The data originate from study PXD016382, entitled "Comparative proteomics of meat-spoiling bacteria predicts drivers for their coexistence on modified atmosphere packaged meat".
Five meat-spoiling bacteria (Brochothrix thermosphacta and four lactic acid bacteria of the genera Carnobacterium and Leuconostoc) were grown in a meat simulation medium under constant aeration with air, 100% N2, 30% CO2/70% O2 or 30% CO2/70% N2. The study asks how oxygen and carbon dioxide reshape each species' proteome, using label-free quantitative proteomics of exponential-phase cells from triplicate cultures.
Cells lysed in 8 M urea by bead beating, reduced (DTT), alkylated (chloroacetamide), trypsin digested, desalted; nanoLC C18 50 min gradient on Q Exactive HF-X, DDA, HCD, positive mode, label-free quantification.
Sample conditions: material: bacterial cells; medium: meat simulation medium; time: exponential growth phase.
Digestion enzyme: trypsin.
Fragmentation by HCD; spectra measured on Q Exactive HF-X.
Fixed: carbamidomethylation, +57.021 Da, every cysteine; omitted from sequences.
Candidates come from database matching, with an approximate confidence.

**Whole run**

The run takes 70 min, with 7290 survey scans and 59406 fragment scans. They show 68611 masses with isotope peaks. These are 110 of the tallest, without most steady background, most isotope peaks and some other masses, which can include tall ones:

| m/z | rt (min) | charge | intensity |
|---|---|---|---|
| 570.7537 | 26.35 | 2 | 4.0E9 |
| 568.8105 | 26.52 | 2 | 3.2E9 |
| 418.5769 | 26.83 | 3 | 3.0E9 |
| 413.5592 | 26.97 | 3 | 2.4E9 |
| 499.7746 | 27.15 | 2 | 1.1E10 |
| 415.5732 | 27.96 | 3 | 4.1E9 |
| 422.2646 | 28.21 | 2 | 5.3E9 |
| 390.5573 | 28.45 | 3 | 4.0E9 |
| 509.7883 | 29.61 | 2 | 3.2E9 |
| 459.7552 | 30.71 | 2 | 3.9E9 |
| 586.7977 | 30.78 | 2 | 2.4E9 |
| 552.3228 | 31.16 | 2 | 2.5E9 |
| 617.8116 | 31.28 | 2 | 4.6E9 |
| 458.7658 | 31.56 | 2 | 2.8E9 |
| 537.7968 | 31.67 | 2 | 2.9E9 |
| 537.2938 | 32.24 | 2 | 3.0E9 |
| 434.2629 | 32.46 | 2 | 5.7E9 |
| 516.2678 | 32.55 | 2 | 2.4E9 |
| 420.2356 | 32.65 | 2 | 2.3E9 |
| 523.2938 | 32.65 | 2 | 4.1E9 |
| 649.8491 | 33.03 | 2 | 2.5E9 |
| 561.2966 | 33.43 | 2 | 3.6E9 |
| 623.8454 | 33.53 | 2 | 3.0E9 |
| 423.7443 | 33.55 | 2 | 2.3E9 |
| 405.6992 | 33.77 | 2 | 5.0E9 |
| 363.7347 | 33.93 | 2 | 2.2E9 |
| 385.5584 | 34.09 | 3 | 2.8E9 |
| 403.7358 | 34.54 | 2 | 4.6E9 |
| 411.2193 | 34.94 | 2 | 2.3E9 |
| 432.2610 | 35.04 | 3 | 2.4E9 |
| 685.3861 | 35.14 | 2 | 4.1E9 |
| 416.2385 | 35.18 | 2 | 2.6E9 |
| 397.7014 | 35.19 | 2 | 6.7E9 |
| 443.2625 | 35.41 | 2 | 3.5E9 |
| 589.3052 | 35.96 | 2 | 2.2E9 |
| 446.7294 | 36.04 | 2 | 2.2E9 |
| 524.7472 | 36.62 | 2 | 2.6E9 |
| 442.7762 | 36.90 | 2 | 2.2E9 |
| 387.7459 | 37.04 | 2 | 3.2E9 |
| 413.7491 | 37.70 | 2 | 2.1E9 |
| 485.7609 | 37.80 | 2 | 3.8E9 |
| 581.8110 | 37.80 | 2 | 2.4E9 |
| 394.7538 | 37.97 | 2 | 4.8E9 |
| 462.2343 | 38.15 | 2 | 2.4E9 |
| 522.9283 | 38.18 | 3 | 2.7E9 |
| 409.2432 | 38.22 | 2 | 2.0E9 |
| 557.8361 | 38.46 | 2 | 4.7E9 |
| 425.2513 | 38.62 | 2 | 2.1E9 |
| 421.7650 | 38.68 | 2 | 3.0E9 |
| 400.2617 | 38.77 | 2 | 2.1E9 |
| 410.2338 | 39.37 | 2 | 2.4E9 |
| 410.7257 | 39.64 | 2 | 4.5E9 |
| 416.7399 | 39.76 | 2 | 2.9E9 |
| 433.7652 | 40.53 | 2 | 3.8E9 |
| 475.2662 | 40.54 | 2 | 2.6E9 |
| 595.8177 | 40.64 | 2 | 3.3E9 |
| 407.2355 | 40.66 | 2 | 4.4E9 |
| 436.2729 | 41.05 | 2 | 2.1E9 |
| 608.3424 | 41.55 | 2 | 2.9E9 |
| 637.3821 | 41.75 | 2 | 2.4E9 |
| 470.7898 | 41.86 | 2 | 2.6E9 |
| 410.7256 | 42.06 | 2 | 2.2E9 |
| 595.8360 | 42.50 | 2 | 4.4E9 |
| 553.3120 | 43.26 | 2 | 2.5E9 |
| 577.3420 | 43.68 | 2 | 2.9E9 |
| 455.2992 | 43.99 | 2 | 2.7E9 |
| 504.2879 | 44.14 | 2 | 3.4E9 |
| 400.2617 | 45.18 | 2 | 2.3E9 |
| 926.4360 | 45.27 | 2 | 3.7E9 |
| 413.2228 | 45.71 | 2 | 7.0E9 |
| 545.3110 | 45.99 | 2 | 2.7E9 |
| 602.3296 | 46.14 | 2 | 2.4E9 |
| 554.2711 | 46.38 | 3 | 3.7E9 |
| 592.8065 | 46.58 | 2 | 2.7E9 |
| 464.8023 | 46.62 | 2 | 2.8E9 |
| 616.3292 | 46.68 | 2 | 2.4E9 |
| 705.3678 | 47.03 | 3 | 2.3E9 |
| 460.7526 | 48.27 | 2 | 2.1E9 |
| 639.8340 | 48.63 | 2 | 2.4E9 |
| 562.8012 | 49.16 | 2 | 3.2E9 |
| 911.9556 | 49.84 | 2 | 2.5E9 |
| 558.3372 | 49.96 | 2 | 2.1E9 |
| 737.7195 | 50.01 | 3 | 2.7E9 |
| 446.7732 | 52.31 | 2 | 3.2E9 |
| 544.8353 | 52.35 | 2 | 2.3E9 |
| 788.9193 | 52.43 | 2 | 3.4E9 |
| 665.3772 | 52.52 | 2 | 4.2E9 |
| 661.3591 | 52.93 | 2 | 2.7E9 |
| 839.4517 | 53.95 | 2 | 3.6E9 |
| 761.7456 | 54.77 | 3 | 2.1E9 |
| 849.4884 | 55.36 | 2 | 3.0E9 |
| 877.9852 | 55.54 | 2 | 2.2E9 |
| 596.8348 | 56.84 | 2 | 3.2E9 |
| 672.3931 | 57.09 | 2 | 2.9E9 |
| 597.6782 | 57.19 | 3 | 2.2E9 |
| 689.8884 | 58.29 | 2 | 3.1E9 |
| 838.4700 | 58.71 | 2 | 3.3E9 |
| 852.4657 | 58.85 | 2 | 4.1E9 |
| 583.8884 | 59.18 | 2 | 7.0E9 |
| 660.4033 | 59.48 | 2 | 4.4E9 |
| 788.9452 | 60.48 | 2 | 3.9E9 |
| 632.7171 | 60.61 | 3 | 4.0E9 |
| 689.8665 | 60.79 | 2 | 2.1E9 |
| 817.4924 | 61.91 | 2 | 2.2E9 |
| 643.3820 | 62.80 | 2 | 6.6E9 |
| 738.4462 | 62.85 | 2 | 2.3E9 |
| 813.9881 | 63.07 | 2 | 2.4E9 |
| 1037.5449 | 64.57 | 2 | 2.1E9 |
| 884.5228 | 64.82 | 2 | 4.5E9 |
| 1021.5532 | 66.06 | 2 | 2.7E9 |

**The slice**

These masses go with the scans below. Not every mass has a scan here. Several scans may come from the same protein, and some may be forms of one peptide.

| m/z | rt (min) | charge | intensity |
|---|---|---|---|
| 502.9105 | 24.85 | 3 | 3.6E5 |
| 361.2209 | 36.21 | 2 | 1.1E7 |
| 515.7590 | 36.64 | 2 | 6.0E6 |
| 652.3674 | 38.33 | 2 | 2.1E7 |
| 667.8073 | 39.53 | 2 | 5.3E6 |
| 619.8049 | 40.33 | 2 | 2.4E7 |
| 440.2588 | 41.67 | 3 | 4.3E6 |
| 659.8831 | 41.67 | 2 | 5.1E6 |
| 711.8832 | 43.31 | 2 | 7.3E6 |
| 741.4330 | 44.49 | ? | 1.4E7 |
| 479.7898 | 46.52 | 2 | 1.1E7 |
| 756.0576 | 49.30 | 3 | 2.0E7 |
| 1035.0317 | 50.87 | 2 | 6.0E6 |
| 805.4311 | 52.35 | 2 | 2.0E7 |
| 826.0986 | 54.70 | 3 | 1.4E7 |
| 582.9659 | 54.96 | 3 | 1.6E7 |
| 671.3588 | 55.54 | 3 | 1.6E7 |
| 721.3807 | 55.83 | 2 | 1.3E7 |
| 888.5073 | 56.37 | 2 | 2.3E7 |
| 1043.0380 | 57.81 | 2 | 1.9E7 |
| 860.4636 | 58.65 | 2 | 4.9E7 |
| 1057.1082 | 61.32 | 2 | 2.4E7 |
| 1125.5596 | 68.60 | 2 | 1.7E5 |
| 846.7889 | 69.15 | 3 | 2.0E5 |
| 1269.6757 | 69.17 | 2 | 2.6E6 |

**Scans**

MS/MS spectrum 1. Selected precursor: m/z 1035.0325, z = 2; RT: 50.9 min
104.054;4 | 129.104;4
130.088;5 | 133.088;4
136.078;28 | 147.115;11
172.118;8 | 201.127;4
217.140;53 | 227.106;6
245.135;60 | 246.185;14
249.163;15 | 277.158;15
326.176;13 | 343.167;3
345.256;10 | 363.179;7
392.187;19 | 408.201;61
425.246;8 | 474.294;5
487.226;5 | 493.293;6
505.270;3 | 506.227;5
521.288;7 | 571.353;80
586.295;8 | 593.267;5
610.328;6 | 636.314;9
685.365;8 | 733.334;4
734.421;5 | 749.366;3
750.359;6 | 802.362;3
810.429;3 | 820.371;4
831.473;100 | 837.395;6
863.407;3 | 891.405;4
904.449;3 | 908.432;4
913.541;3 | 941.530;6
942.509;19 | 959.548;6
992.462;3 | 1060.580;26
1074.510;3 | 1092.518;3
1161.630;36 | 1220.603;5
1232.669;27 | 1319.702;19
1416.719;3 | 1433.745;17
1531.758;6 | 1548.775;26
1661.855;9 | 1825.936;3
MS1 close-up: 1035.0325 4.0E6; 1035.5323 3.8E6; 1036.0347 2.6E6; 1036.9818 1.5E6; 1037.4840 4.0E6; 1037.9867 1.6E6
Labelled peaks:
ion	m/z
y1 +K	147.115
y2 +V	246.185
y3 +V	345.256
y4 +E	474.294
y5 +P	571.353
y6 +Y	734.421
y7 +P	831.473
y9 +TQ	1060.580
y10 +T	1161.630
y11 +A	1232.669
y12 +S	1319.702
y13 +N	1433.745
y14 +D	1548.775
y15 +L	1661.855
b2 +MI	245.135
b3 +Y	408.201
b4 +L	521.288
b5 +D	636.314
b6 +N	750.359
b7 +S	837.395
b8 +A	908.432
y1-H2O	129.104
y1-NH3	130.088
y8-H2O	941.530
y8-NH3	942.509
y13-NH3	1416.719
y14-NH3	1531.758
y16-NH3²⁺	904.449
b6-NH3	733.334
b7-NH3	820.371
b8-NH3	891.405
b9-NH3	992.462
b10-H2O	1092.518
a2	217.140
a4	493.293
internal PE	227.106
internal IY-CO	249.163
internal IY	277.158
internal PEV	326.176
internal LDN	343.167
internal YLD	392.187
internal PEVV	425.246
internal PYPE	487.226
internal IYLD	505.270
internal PYPEV	586.295
internal PYPEVV	685.365
Imm-M	104.054
Imm-Y	136.078
Proposed sequence: MIYLDNSATTQPYPEVVK (near certain)

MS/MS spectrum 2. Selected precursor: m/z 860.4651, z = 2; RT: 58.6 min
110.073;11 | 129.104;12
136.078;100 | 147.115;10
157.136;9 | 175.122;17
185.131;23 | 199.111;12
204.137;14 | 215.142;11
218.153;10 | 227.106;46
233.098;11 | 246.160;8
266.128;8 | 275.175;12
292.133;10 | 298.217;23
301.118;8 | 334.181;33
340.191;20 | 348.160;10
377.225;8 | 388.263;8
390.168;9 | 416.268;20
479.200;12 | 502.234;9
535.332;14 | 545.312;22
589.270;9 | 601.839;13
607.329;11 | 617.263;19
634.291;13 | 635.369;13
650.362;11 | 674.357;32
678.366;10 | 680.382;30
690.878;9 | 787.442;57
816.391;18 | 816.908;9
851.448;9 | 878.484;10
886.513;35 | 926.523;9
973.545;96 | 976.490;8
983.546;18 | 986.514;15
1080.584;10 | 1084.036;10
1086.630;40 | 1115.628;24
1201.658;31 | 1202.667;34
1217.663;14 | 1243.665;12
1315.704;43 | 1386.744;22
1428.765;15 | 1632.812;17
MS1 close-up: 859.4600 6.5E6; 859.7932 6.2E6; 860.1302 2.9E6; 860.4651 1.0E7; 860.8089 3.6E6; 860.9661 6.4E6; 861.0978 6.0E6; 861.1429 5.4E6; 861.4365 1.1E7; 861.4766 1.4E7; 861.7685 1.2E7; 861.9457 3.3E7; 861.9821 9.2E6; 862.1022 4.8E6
Labelled peaks:
ion	m/z
y1 +R	175.122
y2 +A	246.160
y4 +GL	416.268
y5 +E	545.312
y6 +E	674.357
y7 +L	787.442
y8 +V	886.513
y9 +S	973.545
y10 +L	1086.630
y11 +D	1201.658
y12 +N	1315.704
y13 +A	1386.744
b3 +IGY	334.181
b6 +AND	634.291
b5-NH3	502.234
b6-NH3	617.263
p-H2O²⁺	851.448
internal LA-CO	157.136
internal LA	185.131
internal GYA	292.133
internal AND	301.118
Imm-Y	136.078
y11 M+1	1202.667
Proposed sequence: IGYANDLSVLEEGLAR (near certain)

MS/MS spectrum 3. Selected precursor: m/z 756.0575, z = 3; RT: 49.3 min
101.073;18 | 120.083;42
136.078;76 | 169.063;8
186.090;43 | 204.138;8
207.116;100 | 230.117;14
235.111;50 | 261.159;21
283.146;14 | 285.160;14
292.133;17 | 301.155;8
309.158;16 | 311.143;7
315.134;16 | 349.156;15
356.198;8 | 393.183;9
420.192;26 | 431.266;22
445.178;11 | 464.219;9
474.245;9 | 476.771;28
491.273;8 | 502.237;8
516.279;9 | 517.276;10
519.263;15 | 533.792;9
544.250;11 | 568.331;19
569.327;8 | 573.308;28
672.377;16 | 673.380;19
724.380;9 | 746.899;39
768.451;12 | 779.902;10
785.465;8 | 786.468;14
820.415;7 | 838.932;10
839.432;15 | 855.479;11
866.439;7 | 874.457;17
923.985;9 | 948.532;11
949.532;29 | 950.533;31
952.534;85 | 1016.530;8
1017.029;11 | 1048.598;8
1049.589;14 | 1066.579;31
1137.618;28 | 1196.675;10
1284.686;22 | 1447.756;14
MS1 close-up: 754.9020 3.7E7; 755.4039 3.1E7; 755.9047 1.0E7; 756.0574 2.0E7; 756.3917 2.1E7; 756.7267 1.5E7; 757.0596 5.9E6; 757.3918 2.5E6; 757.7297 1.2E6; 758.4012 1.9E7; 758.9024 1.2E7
Labelled peaks:
ion	m/z
y2 +GK	204.138
y3 +G	261.159
y5 +GL	431.266
y6 +H	568.331
y8 +SL	768.451
y9 +S	855.479
y10 +P	952.534
y10²⁺	476.771
y11 +N	1066.579
y11²⁺	533.792
y12 +A	1137.618
y13 +F	1284.686
y14 +Y	1447.756
y14²⁺	724.380
y16²⁺ +TQ	838.932
y17²⁺ +A	874.457
y18²⁺ +V	923.985
y20²⁺ +GQ	1016.530
b2 +AY	235.111
b3 +G	292.133
b4 +Q	420.192
b5 +V	519.263
y15-NH3²⁺	779.902
b5-NH3	502.237
a2	207.116
internal TQ	230.117
internal ANP	283.146
internal GQV	285.160
internal ATQ	301.155
internal YF	311.143
internal YGQ	349.156
internal GQVA	356.198
internal TQY	393.183
internal ATQY	464.219
Imm-Q	101.073
Imm-F	120.083
Imm-Y	136.078
y16²⁺ M+1	839.432
y20²⁺ M+1	1017.029
Proposed sequence: AYGQVATQYFANPSSLHGLGGK (near certain)
Likely co-fragmented peptide: QGEFVYIVGPSGAGK, charge 2, m/z 754.90; its peaks: b2 186.090, b3 315.134, y7 573.308, y8 672.377, y9 785.465, y10 948.532

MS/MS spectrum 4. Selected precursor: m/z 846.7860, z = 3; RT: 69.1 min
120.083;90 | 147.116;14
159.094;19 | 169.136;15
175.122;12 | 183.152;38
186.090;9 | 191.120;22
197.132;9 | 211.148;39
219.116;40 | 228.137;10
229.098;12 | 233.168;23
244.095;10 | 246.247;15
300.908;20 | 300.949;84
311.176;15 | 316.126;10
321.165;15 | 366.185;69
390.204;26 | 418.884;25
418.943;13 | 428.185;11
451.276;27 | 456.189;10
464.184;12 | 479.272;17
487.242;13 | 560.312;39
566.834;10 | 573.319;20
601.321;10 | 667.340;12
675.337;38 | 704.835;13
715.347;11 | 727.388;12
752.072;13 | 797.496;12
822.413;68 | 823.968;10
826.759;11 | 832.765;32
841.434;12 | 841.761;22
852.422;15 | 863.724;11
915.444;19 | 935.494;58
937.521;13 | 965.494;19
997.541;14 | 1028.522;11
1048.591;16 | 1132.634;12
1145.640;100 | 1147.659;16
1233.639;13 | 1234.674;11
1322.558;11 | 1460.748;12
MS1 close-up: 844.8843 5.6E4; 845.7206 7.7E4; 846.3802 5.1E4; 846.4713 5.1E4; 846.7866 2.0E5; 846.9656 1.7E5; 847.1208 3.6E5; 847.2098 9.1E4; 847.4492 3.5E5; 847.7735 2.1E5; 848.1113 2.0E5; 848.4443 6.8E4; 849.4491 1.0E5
Labelled peaks:
ion	m/z
y1 +K	147.116
y3 +NE	390.204
y5 +GI	560.312
y6 +D	675.337
y7 +F	822.413
y8 +L	935.494
y9 +I	1048.591
y10 +P	1145.640
y10²⁺	573.319
y13 +NNS	1460.748
b2 +FA	219.116
b3 +F	366.185
b4 +I	479.272
b6 +GM	667.340
b8 +GQ	852.422
b9 +I	965.494
a2	191.120
a4	451.276
internal PI-CO	183.152
internal GQ	186.090
internal PI	211.148
internal LN	228.137
internal NN	229.098
internal NE	244.095
Imm-F	120.083
Proposed sequence: FAFIGMGQILNNSPILFDGINEK (near certain)

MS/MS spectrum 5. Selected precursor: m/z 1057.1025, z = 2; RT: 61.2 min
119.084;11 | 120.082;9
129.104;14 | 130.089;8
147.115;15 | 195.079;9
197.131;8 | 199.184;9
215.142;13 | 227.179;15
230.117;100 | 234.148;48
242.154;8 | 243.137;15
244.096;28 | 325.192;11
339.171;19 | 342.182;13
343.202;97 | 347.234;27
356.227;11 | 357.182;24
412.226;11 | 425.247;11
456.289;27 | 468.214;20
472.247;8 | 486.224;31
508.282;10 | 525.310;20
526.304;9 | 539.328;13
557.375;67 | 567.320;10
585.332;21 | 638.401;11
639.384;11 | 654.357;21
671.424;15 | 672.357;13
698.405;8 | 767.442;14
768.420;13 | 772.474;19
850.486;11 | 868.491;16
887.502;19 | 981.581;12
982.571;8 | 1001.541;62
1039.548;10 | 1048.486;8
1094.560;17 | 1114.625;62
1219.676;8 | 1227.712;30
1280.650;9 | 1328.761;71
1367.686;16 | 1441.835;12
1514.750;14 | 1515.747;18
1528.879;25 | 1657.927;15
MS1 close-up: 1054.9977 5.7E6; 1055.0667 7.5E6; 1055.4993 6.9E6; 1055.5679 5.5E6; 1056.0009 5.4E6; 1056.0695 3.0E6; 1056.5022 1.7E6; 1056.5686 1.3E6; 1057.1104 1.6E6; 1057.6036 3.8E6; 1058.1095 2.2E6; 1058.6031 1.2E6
Labelled peaks:
ion	m/z
y1 +K	147.115
y2 +S	234.148
y3 +I	347.234
y5 +PI	557.375
y6 +N	671.424
y7 +T	772.474
y8 +D	887.502
y9 +N	1001.541
y10 +I	1114.625
y11 +L	1227.712
y12 +T	1328.761
y13 +I	1441.835
y14 +S	1528.879
y15 +E	1657.927
b2 +TQ	230.117
b3 +L	343.202
b4 +L	456.289
b5 +E	585.332
y1-H2O	129.104
y1-NH3	130.089
b3-H2O	325.192
b5-H2O	567.320
b6-H2O	654.357
b7-H2O	767.442
b7-NH3	768.420
b8-H2O	868.491
b9-H2O	981.581
internal IT-H2O	197.131
internal LL-CO	199.184
internal IT	215.142
internal LL	227.179
internal QL	242.154
Proposed sequence: TQLLESITLINDTNPIISK (near certain)
Likely co-fragmented peptide: EINEIFSWTNTNEFLQK, charge 2, m/z 1057.03; its peaks: b2 243.137, b3 357.182, b4 486.224, y9 1094.560, y10 1280.650, y11 1367.686, y12 1514.750

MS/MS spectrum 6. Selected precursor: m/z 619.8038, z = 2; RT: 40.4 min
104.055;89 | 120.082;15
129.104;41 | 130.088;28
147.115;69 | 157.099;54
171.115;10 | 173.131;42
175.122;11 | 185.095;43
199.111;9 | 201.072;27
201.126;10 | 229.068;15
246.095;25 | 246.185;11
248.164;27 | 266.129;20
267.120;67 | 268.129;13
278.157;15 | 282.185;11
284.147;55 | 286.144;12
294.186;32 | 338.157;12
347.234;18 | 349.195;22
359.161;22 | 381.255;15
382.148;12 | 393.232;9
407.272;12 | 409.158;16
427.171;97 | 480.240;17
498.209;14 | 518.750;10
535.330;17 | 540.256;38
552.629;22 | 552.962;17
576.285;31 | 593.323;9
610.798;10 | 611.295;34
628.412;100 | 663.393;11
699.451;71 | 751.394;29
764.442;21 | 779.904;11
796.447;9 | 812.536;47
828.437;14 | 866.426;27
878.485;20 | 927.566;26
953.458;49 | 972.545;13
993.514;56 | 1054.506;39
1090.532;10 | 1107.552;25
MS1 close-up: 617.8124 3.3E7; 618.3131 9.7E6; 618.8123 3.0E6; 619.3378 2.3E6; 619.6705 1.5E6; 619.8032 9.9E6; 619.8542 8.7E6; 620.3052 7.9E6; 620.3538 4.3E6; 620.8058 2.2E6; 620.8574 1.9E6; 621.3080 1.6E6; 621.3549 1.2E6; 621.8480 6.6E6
Labelled peaks:
ion	m/z
y1 +K	147.115
y2 +M	278.157
y3 +A	349.195
y4 +M	480.240
y5 +L	593.323
y7 +GT	751.394
y8 +D	866.426
y9 +S	953.458
y10 +T	1054.506
y11²⁺ +P	576.285
b2 +SP	185.095
b3 +T	286.144
y1-H2O	129.104
y1-NH3	130.088
y10-H2O²⁺	518.750
a2	157.099
p-H2O²⁺	610.798
Imm-M	104.055
Proposed sequence: SPTSDGTLMAMK (near certain)

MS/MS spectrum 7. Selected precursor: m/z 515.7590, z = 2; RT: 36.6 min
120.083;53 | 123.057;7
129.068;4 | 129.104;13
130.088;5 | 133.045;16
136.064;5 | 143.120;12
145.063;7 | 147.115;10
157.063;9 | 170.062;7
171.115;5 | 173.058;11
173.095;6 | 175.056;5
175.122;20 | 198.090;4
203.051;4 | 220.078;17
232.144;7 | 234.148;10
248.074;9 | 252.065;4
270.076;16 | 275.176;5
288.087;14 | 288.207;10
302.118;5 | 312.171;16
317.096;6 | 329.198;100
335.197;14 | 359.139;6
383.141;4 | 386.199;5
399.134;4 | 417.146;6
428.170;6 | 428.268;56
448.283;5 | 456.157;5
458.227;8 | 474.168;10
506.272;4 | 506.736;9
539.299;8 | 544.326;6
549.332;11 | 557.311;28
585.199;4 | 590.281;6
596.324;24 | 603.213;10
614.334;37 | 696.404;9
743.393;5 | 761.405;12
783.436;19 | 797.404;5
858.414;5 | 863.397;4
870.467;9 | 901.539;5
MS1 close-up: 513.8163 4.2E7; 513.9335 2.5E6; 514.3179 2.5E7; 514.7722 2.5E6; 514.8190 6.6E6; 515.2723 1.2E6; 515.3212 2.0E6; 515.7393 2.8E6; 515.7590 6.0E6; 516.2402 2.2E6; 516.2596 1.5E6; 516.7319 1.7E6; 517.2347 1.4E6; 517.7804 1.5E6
Labelled peaks:
ion	m/z
y1 +K	147.115
y2 +S	234.148
y3 +T	335.197
y4 +L	448.283
y5 +T	549.332
y6 +F	696.404
y7 +S	783.436
y8 +S	870.467
b2 +CS	248.074
y1-H2O	129.104
y1-NH3	130.088
b3-H2O	317.096
a1	133.045
a2	220.078
Imm-F	120.083
Proposed sequence: CSSFTLTSK (very likely)

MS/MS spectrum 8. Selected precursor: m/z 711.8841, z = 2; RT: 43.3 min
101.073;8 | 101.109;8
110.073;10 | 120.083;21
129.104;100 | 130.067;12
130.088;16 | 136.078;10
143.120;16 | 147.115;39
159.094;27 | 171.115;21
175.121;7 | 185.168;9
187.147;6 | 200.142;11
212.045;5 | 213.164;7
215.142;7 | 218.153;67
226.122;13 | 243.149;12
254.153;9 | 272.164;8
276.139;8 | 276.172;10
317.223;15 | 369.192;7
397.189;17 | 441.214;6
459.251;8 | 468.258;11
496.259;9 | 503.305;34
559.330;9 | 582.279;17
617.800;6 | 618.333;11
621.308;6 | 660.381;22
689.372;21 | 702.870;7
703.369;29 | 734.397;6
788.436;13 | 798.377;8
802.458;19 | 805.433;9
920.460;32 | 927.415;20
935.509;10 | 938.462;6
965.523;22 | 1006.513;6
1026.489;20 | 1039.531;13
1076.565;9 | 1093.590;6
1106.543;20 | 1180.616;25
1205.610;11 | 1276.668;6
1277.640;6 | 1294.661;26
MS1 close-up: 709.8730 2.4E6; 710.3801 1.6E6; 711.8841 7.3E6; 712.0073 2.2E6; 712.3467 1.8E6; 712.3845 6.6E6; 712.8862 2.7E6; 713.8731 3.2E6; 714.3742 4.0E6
Labelled peaks:
ion	m/z
y1 +K	147.115
y2 +A	218.153
y3 +V	317.223
y4 +W	503.305
y5 +D	618.333
y6 +A	689.372
y7 +L	802.458
y8 +Y	965.523
y9 +Q	1093.590
y10 +S	1180.616
y11 +N	1294.661
b2 +KN	243.149
b5 +SQY	621.308
b6 +L	734.397
b7 +A	805.433
b8 +D	920.460
b9 +W	1106.543
b10 +V	1205.610
y1-H2O	129.104
y1-NH3	130.088
y2-H2O	200.142
y9-NH3	1076.565
y11-NH3	1277.640
b2-NH3	226.122
b4-NH3	441.214
a1	101.109
p-NH3²⁺	703.369
internal VA-CO	143.120
internal VA	171.115
Imm-Q	101.073
Imm-Y	136.078
Imm-W	159.094
Proposed sequence: KNSQYLADWVAK (near certain)

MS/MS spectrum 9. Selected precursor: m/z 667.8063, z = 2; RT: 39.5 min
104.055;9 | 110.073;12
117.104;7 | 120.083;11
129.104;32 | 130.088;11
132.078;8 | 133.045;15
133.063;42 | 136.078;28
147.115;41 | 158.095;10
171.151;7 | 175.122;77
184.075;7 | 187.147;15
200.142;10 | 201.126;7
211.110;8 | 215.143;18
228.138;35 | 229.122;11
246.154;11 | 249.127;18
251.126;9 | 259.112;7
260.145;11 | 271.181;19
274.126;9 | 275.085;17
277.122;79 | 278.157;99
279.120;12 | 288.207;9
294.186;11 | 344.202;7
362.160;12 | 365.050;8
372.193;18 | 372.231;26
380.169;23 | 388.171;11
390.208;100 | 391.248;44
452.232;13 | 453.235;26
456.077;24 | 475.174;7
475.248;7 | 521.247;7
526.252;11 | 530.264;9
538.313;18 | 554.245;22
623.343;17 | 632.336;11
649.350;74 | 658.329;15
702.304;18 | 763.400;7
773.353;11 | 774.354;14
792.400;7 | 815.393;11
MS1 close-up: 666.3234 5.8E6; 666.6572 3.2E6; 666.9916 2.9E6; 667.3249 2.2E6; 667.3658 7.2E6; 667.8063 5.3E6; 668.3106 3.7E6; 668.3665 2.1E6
Labelled peaks:
ion	m/z
y1 +N	133.063
b2 +VQ	228.138
b6	702.304
b7 +I	815.393
y2-NH3	229.122
b2-NH3	211.110
a2	200.142
Proposed sequence: VQTEEDINCLN (very likely)

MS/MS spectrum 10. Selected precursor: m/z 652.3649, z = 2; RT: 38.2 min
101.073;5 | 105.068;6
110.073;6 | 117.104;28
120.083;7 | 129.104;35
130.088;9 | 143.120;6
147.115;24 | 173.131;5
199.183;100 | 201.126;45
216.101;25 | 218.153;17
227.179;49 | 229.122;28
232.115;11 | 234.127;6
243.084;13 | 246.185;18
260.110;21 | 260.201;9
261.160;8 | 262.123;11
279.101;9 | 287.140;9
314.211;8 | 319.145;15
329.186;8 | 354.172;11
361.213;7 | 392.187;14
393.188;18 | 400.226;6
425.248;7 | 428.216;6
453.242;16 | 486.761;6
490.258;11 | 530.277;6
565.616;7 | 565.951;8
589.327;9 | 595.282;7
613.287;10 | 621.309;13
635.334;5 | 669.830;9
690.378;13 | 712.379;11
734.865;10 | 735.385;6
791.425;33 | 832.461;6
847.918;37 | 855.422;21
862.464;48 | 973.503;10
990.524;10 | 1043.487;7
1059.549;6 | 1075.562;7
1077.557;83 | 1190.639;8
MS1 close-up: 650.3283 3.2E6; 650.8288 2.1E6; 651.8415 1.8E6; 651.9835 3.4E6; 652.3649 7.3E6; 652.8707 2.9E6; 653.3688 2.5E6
Labelled peaks:
ion	m/z
y1 +K	147.115
y2 +V	246.185
y3 +D	361.213
y4 +E	490.258
y5 +V	589.327
y6 +T	690.378
y7 +T	791.425
y8 +A	862.464
y9 +Q	990.524
y10 +S	1077.557
y11 +L	1190.639
b2 +IL	227.179
b3 +S	314.211
y1-H2O	129.104
y1-NH3	130.088
y9-NH3	973.503
y9-H2O²⁺	486.761
y10-H2O	1059.549
y10-H2O²⁺	530.277
b4-NH3	425.248
a2	199.183
internal LS-CO	173.131
internal LS	201.126
internal SQ	216.101
internal VE	229.122
internal SQA	287.140
internal LSQ	329.186
internal LSQA	400.226
Imm-Q	101.073
Proposed sequence: ILSQATTVEDVK (near certain)

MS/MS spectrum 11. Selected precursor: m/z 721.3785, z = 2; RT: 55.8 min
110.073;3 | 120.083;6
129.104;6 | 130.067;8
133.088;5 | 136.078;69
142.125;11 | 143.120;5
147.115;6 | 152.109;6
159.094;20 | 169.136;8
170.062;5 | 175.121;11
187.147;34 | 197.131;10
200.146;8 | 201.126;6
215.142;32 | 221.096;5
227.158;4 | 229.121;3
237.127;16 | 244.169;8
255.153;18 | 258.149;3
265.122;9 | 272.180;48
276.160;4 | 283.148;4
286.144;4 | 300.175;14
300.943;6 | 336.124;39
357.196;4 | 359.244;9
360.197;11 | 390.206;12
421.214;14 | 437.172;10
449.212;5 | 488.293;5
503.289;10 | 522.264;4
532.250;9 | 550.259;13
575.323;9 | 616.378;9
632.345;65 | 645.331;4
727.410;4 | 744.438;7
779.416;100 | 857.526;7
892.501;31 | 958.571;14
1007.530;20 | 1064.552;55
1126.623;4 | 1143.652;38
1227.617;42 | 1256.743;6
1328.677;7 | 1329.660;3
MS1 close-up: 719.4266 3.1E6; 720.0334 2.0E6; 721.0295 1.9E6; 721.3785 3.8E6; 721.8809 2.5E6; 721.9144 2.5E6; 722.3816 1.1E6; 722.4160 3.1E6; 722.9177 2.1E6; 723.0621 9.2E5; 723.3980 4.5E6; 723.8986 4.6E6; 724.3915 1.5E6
Labelled peaks:
ion	m/z
y1 +R	175.121
y3 +AL	359.244
y4 +E	488.293
y5 +S	575.323
y6 +G	632.345
y7 +F	779.416
y8 +I	892.501
y9 +D	1007.530
y10 +G	1064.552
y11 +Y	1227.617
y12 +T	1328.677
b2 +LT	215.142
b5 +YGD	550.259
b2-H2O	197.131
b3-H2O	360.197
b5-H2O	532.250
b6-H2O	645.331
a2	187.147
a5	522.264
internal DI-CO	201.126
internal YG	221.096
internal DI	229.121
internal TY-CO	237.127
internal TY	265.122
internal GDI	286.144
internal YGD	336.124
internal TYGD	437.172
internal YGDI	449.212
Imm-F	120.083
Imm-Y	136.078
Proposed sequence: LTYGDIFGSEALR (near certain)
Likely co-fragmented peptide: WLGQTLQLINEK, charge 2, m/z 721.91; its peaks: y1 147.115, y2 276.160, b2 300.175, b3 357.196, y3 390.206, y4 503.289, y5 616.378, y6 744.438, y7 857.526, y8 958.571, y10 1143.652, y11 1256.743

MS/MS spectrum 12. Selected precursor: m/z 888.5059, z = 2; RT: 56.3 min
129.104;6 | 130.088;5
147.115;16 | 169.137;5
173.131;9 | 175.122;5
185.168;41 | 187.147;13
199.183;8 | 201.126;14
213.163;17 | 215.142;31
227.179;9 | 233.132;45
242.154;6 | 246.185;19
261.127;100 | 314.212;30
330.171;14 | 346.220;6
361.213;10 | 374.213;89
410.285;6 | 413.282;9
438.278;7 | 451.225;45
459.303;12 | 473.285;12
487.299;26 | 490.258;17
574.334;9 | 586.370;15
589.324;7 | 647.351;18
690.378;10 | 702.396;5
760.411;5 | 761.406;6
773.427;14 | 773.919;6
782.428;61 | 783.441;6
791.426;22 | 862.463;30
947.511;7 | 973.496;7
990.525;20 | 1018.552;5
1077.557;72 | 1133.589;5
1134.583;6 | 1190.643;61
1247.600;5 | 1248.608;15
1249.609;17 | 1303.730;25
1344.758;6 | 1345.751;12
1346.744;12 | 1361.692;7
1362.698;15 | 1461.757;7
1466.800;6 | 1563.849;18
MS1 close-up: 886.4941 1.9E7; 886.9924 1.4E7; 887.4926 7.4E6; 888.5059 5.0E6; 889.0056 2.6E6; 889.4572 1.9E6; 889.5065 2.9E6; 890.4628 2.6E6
Compared with scan 10, the neutral mass is about 472.28 Da heavier. Shared peaks include scan 10's y4, y5, y6, y7, y8, y9, y10 and y11.
Labelled peaks:
ion	m/z
y1 +K	147.115
y2 +V	246.185
y3 +D	361.213
y4 +E	490.258
y5 +V	589.324
y6 +T	690.378
y7 +T	791.426
y8 +A	862.463
y9 +Q	990.525
y10 +S	1077.557
y11 +L	1190.643
y12 +I	1303.730
y13 +Y	1466.800
y14 +P	1563.849
y14²⁺	782.428
b2 +VI	213.163
b4 +PY	473.285
b5 +I	586.370
y1-H2O	129.104
y1-NH3	130.088
y9-NH3	973.496
y14-H2O²⁺	773.427
y14-NH3²⁺	773.919
a2	185.168
internal LS-CO	173.131
internal IL-CO	199.183
internal LS	201.126
internal IL	227.179
internal PY-CO	233.132
internal PY	261.127
internal TVE	330.171
internal IPY	374.213
internal IPYI	487.299
internal PYILS	574.334
internal PYILSQ	702.396
Proposed sequence: VIPYILSQATTVEDVK (near certain)
Likely co-fragmented peptide: TLVVIDDASVNAEISAR, charge 2, m/z 886.99; its peaks: y1 175.122, b2 215.142, b3 314.212, b4 413.282, y7 760.411, y12 1247.600

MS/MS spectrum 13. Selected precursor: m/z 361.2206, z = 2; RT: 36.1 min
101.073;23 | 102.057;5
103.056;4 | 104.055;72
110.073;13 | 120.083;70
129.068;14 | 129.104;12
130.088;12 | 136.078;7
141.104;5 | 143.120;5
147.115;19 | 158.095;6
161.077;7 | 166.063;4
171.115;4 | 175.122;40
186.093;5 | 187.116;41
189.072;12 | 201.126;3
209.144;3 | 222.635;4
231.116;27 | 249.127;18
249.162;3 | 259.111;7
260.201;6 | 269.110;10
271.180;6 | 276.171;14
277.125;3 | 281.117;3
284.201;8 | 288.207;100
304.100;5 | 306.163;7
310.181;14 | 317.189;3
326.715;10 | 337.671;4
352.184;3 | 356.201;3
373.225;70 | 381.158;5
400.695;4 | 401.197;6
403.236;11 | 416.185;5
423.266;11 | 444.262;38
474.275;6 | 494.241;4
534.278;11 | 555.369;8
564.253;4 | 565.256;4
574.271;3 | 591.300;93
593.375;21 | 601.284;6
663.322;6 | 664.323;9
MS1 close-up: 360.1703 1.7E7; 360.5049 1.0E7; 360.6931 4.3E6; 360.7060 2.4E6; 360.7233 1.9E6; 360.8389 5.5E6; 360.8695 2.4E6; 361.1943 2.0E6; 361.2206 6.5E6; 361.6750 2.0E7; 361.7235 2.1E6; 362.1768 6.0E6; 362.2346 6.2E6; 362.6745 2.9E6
Labelled peaks:
ion	m/z
y1 +K	147.115
y2 +Y	310.181
y3 +L	423.266
y5 +GL	593.375
b2 +GA	129.068
b3 +G	186.093
y1-H2O	129.104
y1-NH3	130.088
a2	101.073
a3	158.095
Imm-Y	136.078
Proposed sequence: GAGLLYK (toss-up); alternatively AGIGYLK (long shot)

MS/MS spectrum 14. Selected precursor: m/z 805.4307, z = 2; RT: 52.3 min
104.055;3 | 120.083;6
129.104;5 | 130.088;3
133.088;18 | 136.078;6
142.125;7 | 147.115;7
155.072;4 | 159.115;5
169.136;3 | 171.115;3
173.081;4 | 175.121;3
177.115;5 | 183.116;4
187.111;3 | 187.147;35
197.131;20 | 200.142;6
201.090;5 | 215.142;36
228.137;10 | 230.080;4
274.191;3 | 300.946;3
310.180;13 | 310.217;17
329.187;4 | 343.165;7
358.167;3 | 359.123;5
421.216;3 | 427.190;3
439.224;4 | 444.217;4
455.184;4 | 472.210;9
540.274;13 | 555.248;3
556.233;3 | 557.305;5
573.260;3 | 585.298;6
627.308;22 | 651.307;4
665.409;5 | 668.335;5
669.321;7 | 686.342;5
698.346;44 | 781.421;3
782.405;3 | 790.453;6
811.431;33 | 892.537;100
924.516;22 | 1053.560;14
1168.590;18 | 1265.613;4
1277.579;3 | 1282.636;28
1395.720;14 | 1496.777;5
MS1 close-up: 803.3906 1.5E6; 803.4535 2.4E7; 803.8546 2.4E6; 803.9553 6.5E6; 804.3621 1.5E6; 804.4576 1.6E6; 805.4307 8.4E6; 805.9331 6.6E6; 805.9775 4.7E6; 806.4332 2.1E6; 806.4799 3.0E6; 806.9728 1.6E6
Labelled peaks:
ion	m/z
y1 +K	147.115
y2 +Y	310.180
y3 +E	439.224
y4 +T	540.274
y5 +S	627.308
y6 +A	698.346
y7 +I	811.431
y8 +L	924.516
y9 +E	1053.560
y10 +D	1168.590
y11 +N	1282.636
y12 +L	1395.720
y13 +T	1496.777
b2 +IT	215.142
b5 +LND	557.305
b6 +E	686.342
y1-H2O	129.104
y1-NH3	130.088
y3-H2O	421.216
y11-NH3	1265.613
b2-H2O	197.131
b3-H2O	310.217
b6-H2O	668.335
b6-NH3	669.321
b7-H2O	781.421
b7-NH3	782.405
a2	187.147
internal LN-CO	200.142
internal LN	228.137
internal ND	230.080
internal TLN	329.187
internal LND	343.165
internal DEL	358.167
internal NDE	359.123
internal TLND	444.217
internal LNDE	472.210
Imm-Y	136.078
Proposed sequence: ITLNDELIASTEYK (near certain)

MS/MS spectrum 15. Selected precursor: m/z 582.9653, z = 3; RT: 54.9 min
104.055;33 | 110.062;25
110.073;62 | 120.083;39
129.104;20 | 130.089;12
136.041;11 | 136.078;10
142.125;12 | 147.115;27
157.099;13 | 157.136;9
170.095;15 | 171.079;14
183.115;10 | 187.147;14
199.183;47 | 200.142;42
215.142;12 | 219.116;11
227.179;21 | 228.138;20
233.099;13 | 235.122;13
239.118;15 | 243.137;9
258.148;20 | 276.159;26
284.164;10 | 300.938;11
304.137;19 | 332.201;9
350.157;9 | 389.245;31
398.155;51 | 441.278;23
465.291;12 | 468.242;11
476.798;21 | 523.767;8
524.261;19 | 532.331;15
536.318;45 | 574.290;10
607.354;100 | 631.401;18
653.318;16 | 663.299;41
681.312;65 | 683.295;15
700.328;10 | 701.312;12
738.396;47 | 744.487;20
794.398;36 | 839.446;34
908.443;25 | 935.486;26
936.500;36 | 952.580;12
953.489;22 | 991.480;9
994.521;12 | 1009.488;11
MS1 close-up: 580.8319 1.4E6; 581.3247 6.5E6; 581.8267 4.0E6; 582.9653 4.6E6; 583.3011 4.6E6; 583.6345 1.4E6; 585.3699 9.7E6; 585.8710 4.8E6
Labelled peaks:
ion	m/z
y1 +K	147.115
y2 +E	276.159
y3 +L	389.245
y4 +F	536.318
y5 +A	607.354
y6 +M	738.396
y7 +T	839.446
y8 +N	953.489
b3 +MEH	398.155
b6 +PSV	681.312
b7 +L	794.398
b8 +N	908.443
b9 +T	1009.488
y1-H2O	129.104
y1-NH3	130.089
y2-H2O	258.148
y8-H2O	935.486
y8-H2O²⁺	468.242
b6-H2O	663.299
b9-H2O	991.480
a2	233.099
a6	653.318
internal LN-CO	200.142
internal LE-CO	215.142
internal AF	219.116
internal LN	228.138
internal HP	235.122
internal LE	243.137
internal PSV	284.164
internal TMA	304.137
internal AFL	332.201
internal MAF	350.157
Imm-M	104.055
Imm-H	110.073
Imm-F	120.083
Proposed sequence: MEHPSVLNTMAFLEK (near certain)

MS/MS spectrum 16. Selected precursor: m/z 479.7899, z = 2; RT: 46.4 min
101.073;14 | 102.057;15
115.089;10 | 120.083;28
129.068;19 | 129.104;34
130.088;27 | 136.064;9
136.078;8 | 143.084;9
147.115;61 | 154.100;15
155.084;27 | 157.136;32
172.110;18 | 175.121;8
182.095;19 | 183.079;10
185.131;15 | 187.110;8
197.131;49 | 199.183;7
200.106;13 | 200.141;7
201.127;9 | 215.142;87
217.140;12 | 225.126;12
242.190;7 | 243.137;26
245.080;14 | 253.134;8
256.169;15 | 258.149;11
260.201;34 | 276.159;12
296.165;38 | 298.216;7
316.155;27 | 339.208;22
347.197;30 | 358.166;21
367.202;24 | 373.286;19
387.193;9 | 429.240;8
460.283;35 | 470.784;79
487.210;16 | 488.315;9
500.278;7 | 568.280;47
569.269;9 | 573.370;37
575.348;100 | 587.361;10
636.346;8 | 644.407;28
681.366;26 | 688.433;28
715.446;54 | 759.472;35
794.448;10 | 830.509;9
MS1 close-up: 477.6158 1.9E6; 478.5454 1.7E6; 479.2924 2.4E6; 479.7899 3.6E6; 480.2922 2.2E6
Labelled peaks:
ion	m/z
y1 +K	147.115
y2 +L	260.201
y3 +I	373.286
y4 +D	488.315
y5 +S	575.348
y6 +I	688.433
y7 +A	759.472
y8 +A	830.509
b2 +QA	200.106
y1-H2O	129.104
y1-NH3	130.088
y2-H2O	242.190
b2-H2O	182.095
b2-NH3	183.079
b3-H2O	253.134
b4-NH3	367.202
b6-H2O	568.280
b6-NH3	569.269
b7-H2O	681.366
b8-H2O	794.448
a1	101.073
a2	172.110
p-H2O²⁺	470.784
internal AA-CO	115.089
internal AA	143.084
internal AI-CO	157.136
internal AI	185.131
internal IS	201.127
internal AAI	256.169
internal ISD	316.155
internal AISD	387.193
internal ISDI	429.240
Proposed sequence: QAAISDILK (near certain)
Likely co-fragmented peptide: EIAALLAEK, charge 2, m/z 479.29; its peaks: b2 243.137, y2 276.159, y3 347.197, y4 460.283, y5 573.370, y6 644.407, y7 715.446

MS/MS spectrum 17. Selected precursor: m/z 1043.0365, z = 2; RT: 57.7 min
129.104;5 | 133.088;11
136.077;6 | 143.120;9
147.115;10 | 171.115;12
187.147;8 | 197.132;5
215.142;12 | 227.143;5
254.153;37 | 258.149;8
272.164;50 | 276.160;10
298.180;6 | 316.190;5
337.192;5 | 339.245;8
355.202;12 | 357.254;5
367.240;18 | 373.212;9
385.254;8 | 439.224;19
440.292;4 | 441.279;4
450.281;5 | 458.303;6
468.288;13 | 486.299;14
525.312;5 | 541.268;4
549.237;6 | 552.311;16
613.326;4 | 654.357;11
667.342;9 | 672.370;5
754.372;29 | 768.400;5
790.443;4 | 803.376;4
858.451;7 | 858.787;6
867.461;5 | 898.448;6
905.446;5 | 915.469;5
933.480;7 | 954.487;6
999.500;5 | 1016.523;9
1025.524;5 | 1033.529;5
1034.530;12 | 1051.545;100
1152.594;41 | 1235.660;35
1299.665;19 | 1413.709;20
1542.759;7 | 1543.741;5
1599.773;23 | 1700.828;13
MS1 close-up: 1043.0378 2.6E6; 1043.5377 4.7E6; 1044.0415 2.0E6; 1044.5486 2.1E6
Labelled peaks:
ion	m/z
y1 +K	147.115
y2 +E	276.160
y3 +Y	439.224
y4 +L	552.311
y5 +D	667.342
y6 +S	754.372
y7 +I	867.461
y8 +S	954.487
y9 +P	1051.545
y10 +T	1152.594
y11 +F	1299.665
y12 +N	1413.709
y13 +E	1542.759
y14 +G	1599.773
y15 +T	1700.828
b2 +GL	171.115
b3 +T	272.164
b4 +L	385.254
b5 +T	486.299
b7 +GE	672.370
b9 +NF	933.480
b10 +T	1034.530
y1-H2O	129.104
y2-H2O	258.149
y9-H2O	1033.529
y16-H2O²⁺	898.448
b3-H2O	254.153
b4-H2O	367.240
b5-H2O	468.288
b6-H2O	525.312
b7-H2O	654.357
b8-H2O	768.400
b9-H2O	915.469
b10-H2O	1016.523
a2	143.120
a4	357.254
a5	458.303
internal LT-CO	187.147
internal LT-H2O	197.132
internal LT	215.142
internal PSI	298.180
internal TLT	316.190
internal TLTG	373.212
internal PSISDL	613.326
Imm-Y	136.077
Proposed sequence: GLTLTGENFTPSISDLYEK (near certain)

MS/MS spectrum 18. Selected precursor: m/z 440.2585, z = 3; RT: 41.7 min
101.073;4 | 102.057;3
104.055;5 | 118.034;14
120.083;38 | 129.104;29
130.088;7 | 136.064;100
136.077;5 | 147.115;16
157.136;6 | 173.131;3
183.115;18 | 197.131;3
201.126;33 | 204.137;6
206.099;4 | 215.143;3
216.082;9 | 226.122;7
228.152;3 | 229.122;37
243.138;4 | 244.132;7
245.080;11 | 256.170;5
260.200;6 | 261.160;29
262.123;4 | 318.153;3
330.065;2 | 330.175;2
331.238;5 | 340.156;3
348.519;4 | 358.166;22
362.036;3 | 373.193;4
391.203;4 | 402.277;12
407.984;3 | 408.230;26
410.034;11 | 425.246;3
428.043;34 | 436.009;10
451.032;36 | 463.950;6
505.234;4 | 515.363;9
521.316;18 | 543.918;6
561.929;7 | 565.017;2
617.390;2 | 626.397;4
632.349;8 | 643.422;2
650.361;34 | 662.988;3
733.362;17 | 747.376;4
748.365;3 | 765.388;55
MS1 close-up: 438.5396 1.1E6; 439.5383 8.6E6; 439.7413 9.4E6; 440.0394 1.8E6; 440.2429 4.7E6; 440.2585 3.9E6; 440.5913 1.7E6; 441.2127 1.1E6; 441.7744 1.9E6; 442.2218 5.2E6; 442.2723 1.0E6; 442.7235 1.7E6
Labelled peaks:
ion	m/z
y1 +K	147.115
y2 +L	260.200
y3 +A	331.238
y4 +A	402.277
y5 +L	515.363
y6 +Q	643.422
y1-H2O	129.104
y1-NH3	130.088
y6-NH3	626.397
Imm-Q	101.073
Imm-E	102.057
Imm-M	104.055
Proposed sequence: MKTEVSQLAALK (very likely)

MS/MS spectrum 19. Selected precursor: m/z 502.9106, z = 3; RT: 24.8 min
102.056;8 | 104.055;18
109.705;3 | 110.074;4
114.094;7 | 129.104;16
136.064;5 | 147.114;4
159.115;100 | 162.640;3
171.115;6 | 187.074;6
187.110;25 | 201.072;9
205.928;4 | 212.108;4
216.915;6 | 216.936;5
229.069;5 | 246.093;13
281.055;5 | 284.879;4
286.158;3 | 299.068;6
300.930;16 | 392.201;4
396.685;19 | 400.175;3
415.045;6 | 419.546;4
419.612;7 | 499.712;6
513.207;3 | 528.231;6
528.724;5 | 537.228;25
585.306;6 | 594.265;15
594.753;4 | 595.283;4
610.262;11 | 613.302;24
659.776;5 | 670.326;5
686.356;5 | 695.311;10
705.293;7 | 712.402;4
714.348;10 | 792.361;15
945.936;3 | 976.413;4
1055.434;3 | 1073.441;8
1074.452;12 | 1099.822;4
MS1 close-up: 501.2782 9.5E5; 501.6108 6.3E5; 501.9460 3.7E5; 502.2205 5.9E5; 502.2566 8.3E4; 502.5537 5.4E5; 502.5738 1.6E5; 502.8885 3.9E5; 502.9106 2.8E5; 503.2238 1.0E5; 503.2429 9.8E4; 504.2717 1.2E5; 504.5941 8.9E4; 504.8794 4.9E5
Labelled peaks:
ion	m/z
y1 +K	147.114
y3 +NM	392.201
y5 +SD	594.265
y6 +T	695.311
y7 +P	792.361
y7²⁺	396.685
b2 +ER	286.158
b5 +PTE	613.302
b6 +T	714.348
y1-H2O	129.104
b5-H2O	595.283
a1	102.056
a5	585.306
a6	686.356
Imm-M	104.055
Proposed sequence: ERPTETPTSDNMK as its M+1 isotope (near certain)

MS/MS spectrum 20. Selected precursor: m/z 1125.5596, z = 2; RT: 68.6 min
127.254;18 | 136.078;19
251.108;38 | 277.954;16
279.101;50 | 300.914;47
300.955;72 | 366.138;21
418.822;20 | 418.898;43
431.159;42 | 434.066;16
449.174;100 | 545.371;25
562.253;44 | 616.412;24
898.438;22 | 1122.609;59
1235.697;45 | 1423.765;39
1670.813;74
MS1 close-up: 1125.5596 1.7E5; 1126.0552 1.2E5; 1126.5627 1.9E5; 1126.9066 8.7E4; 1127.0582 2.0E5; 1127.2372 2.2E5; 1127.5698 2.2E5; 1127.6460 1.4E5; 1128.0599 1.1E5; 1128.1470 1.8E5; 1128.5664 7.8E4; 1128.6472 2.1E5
Labelled peaks:
ion	m/z
y5	545.371
y6 +A	616.412
y10	1122.609
y11 +I	1235.697
y13 +GM	1423.765
y15 +SC	1670.813
b2 +DY	279.101
b3 +S	366.138
b4-H2O	449.174
b5-H2O	562.253
a2	251.108
Imm-Y	136.078
Proposed sequence: DYSTISCGMIDDYLATLALK (very likely)

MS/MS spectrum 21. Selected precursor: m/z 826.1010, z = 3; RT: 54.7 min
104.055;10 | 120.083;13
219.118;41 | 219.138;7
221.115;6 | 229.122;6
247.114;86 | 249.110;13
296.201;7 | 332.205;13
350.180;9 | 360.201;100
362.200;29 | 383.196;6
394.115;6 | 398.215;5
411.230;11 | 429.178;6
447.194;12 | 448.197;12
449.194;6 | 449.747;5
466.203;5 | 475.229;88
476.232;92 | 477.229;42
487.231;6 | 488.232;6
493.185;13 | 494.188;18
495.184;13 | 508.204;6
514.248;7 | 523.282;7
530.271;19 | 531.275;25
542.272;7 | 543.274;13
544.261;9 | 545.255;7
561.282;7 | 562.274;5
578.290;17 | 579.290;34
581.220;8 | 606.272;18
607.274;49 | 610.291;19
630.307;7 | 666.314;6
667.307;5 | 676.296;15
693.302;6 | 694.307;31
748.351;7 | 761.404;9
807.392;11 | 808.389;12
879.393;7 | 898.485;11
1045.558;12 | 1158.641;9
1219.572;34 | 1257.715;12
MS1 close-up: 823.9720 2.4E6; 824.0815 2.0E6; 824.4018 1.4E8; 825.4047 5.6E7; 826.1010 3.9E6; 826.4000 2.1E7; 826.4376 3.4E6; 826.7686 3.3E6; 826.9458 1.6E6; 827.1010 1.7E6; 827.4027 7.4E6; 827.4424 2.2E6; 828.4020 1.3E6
Labelled peaks:
ion	m/z
y7	748.351
y8 +M	879.393
y12	1219.572
y12²⁺	610.291
b8	898.485
b8²⁺	449.747
b9 +F	1045.558
b9²⁺	523.282
b10 +L	1158.641
b11 +V	1257.715
Imm-M	104.055
Imm-F	120.083
Proposed sequence: RLQNETGVFLVPGSVMGCEGGLR (very likely)

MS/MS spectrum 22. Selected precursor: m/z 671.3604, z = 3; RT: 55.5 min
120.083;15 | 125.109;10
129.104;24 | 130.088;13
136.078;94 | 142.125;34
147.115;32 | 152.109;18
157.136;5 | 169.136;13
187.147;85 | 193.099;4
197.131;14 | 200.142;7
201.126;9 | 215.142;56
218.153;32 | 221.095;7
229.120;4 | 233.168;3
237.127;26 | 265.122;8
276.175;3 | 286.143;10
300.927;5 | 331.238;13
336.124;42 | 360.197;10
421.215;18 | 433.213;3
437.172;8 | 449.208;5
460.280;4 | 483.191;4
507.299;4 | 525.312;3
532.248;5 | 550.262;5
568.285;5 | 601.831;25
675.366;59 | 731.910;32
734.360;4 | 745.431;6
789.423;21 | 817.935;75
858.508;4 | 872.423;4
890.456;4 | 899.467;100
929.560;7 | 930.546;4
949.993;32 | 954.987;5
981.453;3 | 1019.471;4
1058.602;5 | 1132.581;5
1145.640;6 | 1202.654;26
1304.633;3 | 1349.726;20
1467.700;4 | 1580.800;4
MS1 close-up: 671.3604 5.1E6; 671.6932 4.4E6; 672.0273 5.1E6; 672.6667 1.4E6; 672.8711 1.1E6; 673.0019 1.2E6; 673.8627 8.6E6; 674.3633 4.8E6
Relative to scan 11, this peptide measures about 570.32 Da heavier. Shared peaks include that scan's b2 and b5. Shifted by that mass: that scan's y1 to 745.431 (y6 here), y3 to 929.560 (y8 here), y4 to 1058.602 (y9 here), y5 to 1145.640 (y10 here), y6 to 1202.654 (y11 here).
Labelled peaks:
ion	m/z
y1 +K	147.115
y2 +A	218.153
y3 +I	331.238
y4 +E	460.280
y6 +RE	745.431
y8 +AL	929.560
y9 +E	1058.602
y10 +S	1145.640
y11 +G	1202.654
y11²⁺	601.831
y12 +F	1349.726
y12²⁺	675.366
y13²⁺ +I	731.910
y14²⁺ +D	789.423
y15²⁺ +G	817.935
y16²⁺ +Y	899.467
y17²⁺ +T	949.993
b2 +LT	215.142
b5 +YGD	550.262
y1-H2O	129.104
y1-NH3	130.088
y2-H2O	200.142
y2-NH3	201.126
y16-H2O²⁺	890.456
b2-H2O	197.131
b3-H2O	360.197
b5-H2O	532.248
a2	187.147
internal YG-CO	193.099
internal YG	221.095
internal DI	229.120
internal TY-CO	237.127
internal TY	265.122
internal GDI	286.143
internal YGD	336.124
internal GDIF	433.213
internal TYGD	437.172
internal YGDI	449.208
Imm-F	120.083
Imm-Y	136.078
Proposed sequence: LTYGDIFGSEALREEIAK (near certain)

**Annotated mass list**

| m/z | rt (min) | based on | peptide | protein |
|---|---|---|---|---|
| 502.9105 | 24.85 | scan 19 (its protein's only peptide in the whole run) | ERPTETPTSDNMK as its M+1 isotope | bglH (rests on one peptide) |
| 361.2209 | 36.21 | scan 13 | GAGLLYK (only a guess) | Cysteine desulfurase (A0A1D2KXT7), if the peptide is right |
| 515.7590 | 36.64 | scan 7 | CSSFTLTSK | Linear amide C-N hydrolase (A0A1D2LKP9) |
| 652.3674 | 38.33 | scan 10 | ILSQATTVEDVK | Linear amide C-N hydrolase (A0A1D2LKP9) |
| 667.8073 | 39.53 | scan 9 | VQTEEDINCLN | Linear amide C-N hydrolase (A0A1D2LKP9) |
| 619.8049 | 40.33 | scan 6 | SPTSDGTLMAMK | Cysteine desulfurase (A0A1D2KXT7) |
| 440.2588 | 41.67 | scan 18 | MKTEVSQLAALK | Cysteine desulfurase (A0A1D2KXT7) |
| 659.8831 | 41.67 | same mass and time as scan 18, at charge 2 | MKTEVSQLAALK | Cysteine desulfurase (A0A1D2KXT7) |
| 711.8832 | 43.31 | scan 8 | KNSQYLADWVAK | Aminotransferase (A0A2X0S2I4) |
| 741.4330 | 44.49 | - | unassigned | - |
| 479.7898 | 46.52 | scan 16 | QAAISDILK | Aminotransferase (A0A2X0S2I4) |
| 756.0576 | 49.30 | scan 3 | AYGQVATQYFANPSSLHGLGGK | Cysteine desulfurase (A0A1D2KXT7) |
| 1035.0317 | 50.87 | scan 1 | MIYLDNSATTQPYPEVVK | Cysteine desulfurase (A0A1D2KXT7) |
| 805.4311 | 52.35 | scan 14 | ITLNDELIASTEYK | Linear amide C-N hydrolase (A0A1D2LKP9) |
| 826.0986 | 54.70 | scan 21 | RLQNETGVFLVPGSVMGCEGGLR | Aminotransferase (A0A2X0S2I4) |
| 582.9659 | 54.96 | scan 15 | MEHPSVLNTMAFLEK | Cysteine desulfurase (A0A1D2KXT7) |
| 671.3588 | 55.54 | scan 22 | LTYGDIFGSEALREEIAK | Aminotransferase (A0A2X0S2I4) |
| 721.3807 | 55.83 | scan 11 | LTYGDIFGSEALR | Aminotransferase (A0A2X0S2I4) |
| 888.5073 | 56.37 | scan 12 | VIPYILSQATTVEDVK | Linear amide C-N hydrolase (A0A1D2LKP9) |
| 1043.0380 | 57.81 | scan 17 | GLTLTGENFTPSISDLYEK | Aminotransferase (A0A2X0S2I4) |
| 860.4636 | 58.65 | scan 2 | IGYANDLSVLEEGLAR | Aminotransferase (A0A2X0S2I4) |
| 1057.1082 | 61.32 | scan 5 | TQLLESITLINDTNPIISK | Linear amide C-N hydrolase (A0A1D2LKP9) |
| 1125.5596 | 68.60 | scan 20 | DYSTISCGMIDDYLATLALK | Aminotransferase (A0A2X0S2I4) |
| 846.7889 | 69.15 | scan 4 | FAFIGMGQILNNSPILFDGINEK | Linear amide C-N hydrolase (A0A1D2LKP9) |
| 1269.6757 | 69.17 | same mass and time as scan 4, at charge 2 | FAFIGMGQILNNSPILFDGINEK | Linear amide C-N hydrolase (A0A1D2LKP9) |

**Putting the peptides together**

- Scans 1, 3, 6, 15 and 18: 5 peptides of Cysteine desulfurase (CNY62_09260, A0A1D2KXT7). These scans cover residues 1-40, 96-110, 256-267 and 326-337 of its 379 residues. Scan 13 may belong here too.
- Scans 2, 8, 11, 16, 17, 20, 21 and 22: 8 peptides of Aminotransferase (BTBSAS_250014, A0A2X0S2I4). These scans cover residues 44-52, 55-72, 196-214, 250-269, 284-295 and 326-364 of its 373 residues.
- Scans 4, 5, 7, 9, 10, 12 and 14: 7 peptides of Linear amide C-N hydrolase (CNY62_12745, A0A1D2LKP9). These scans cover residues 4-12, 55-77, 108-142, 306-319 and 323-333 of its 333 residues.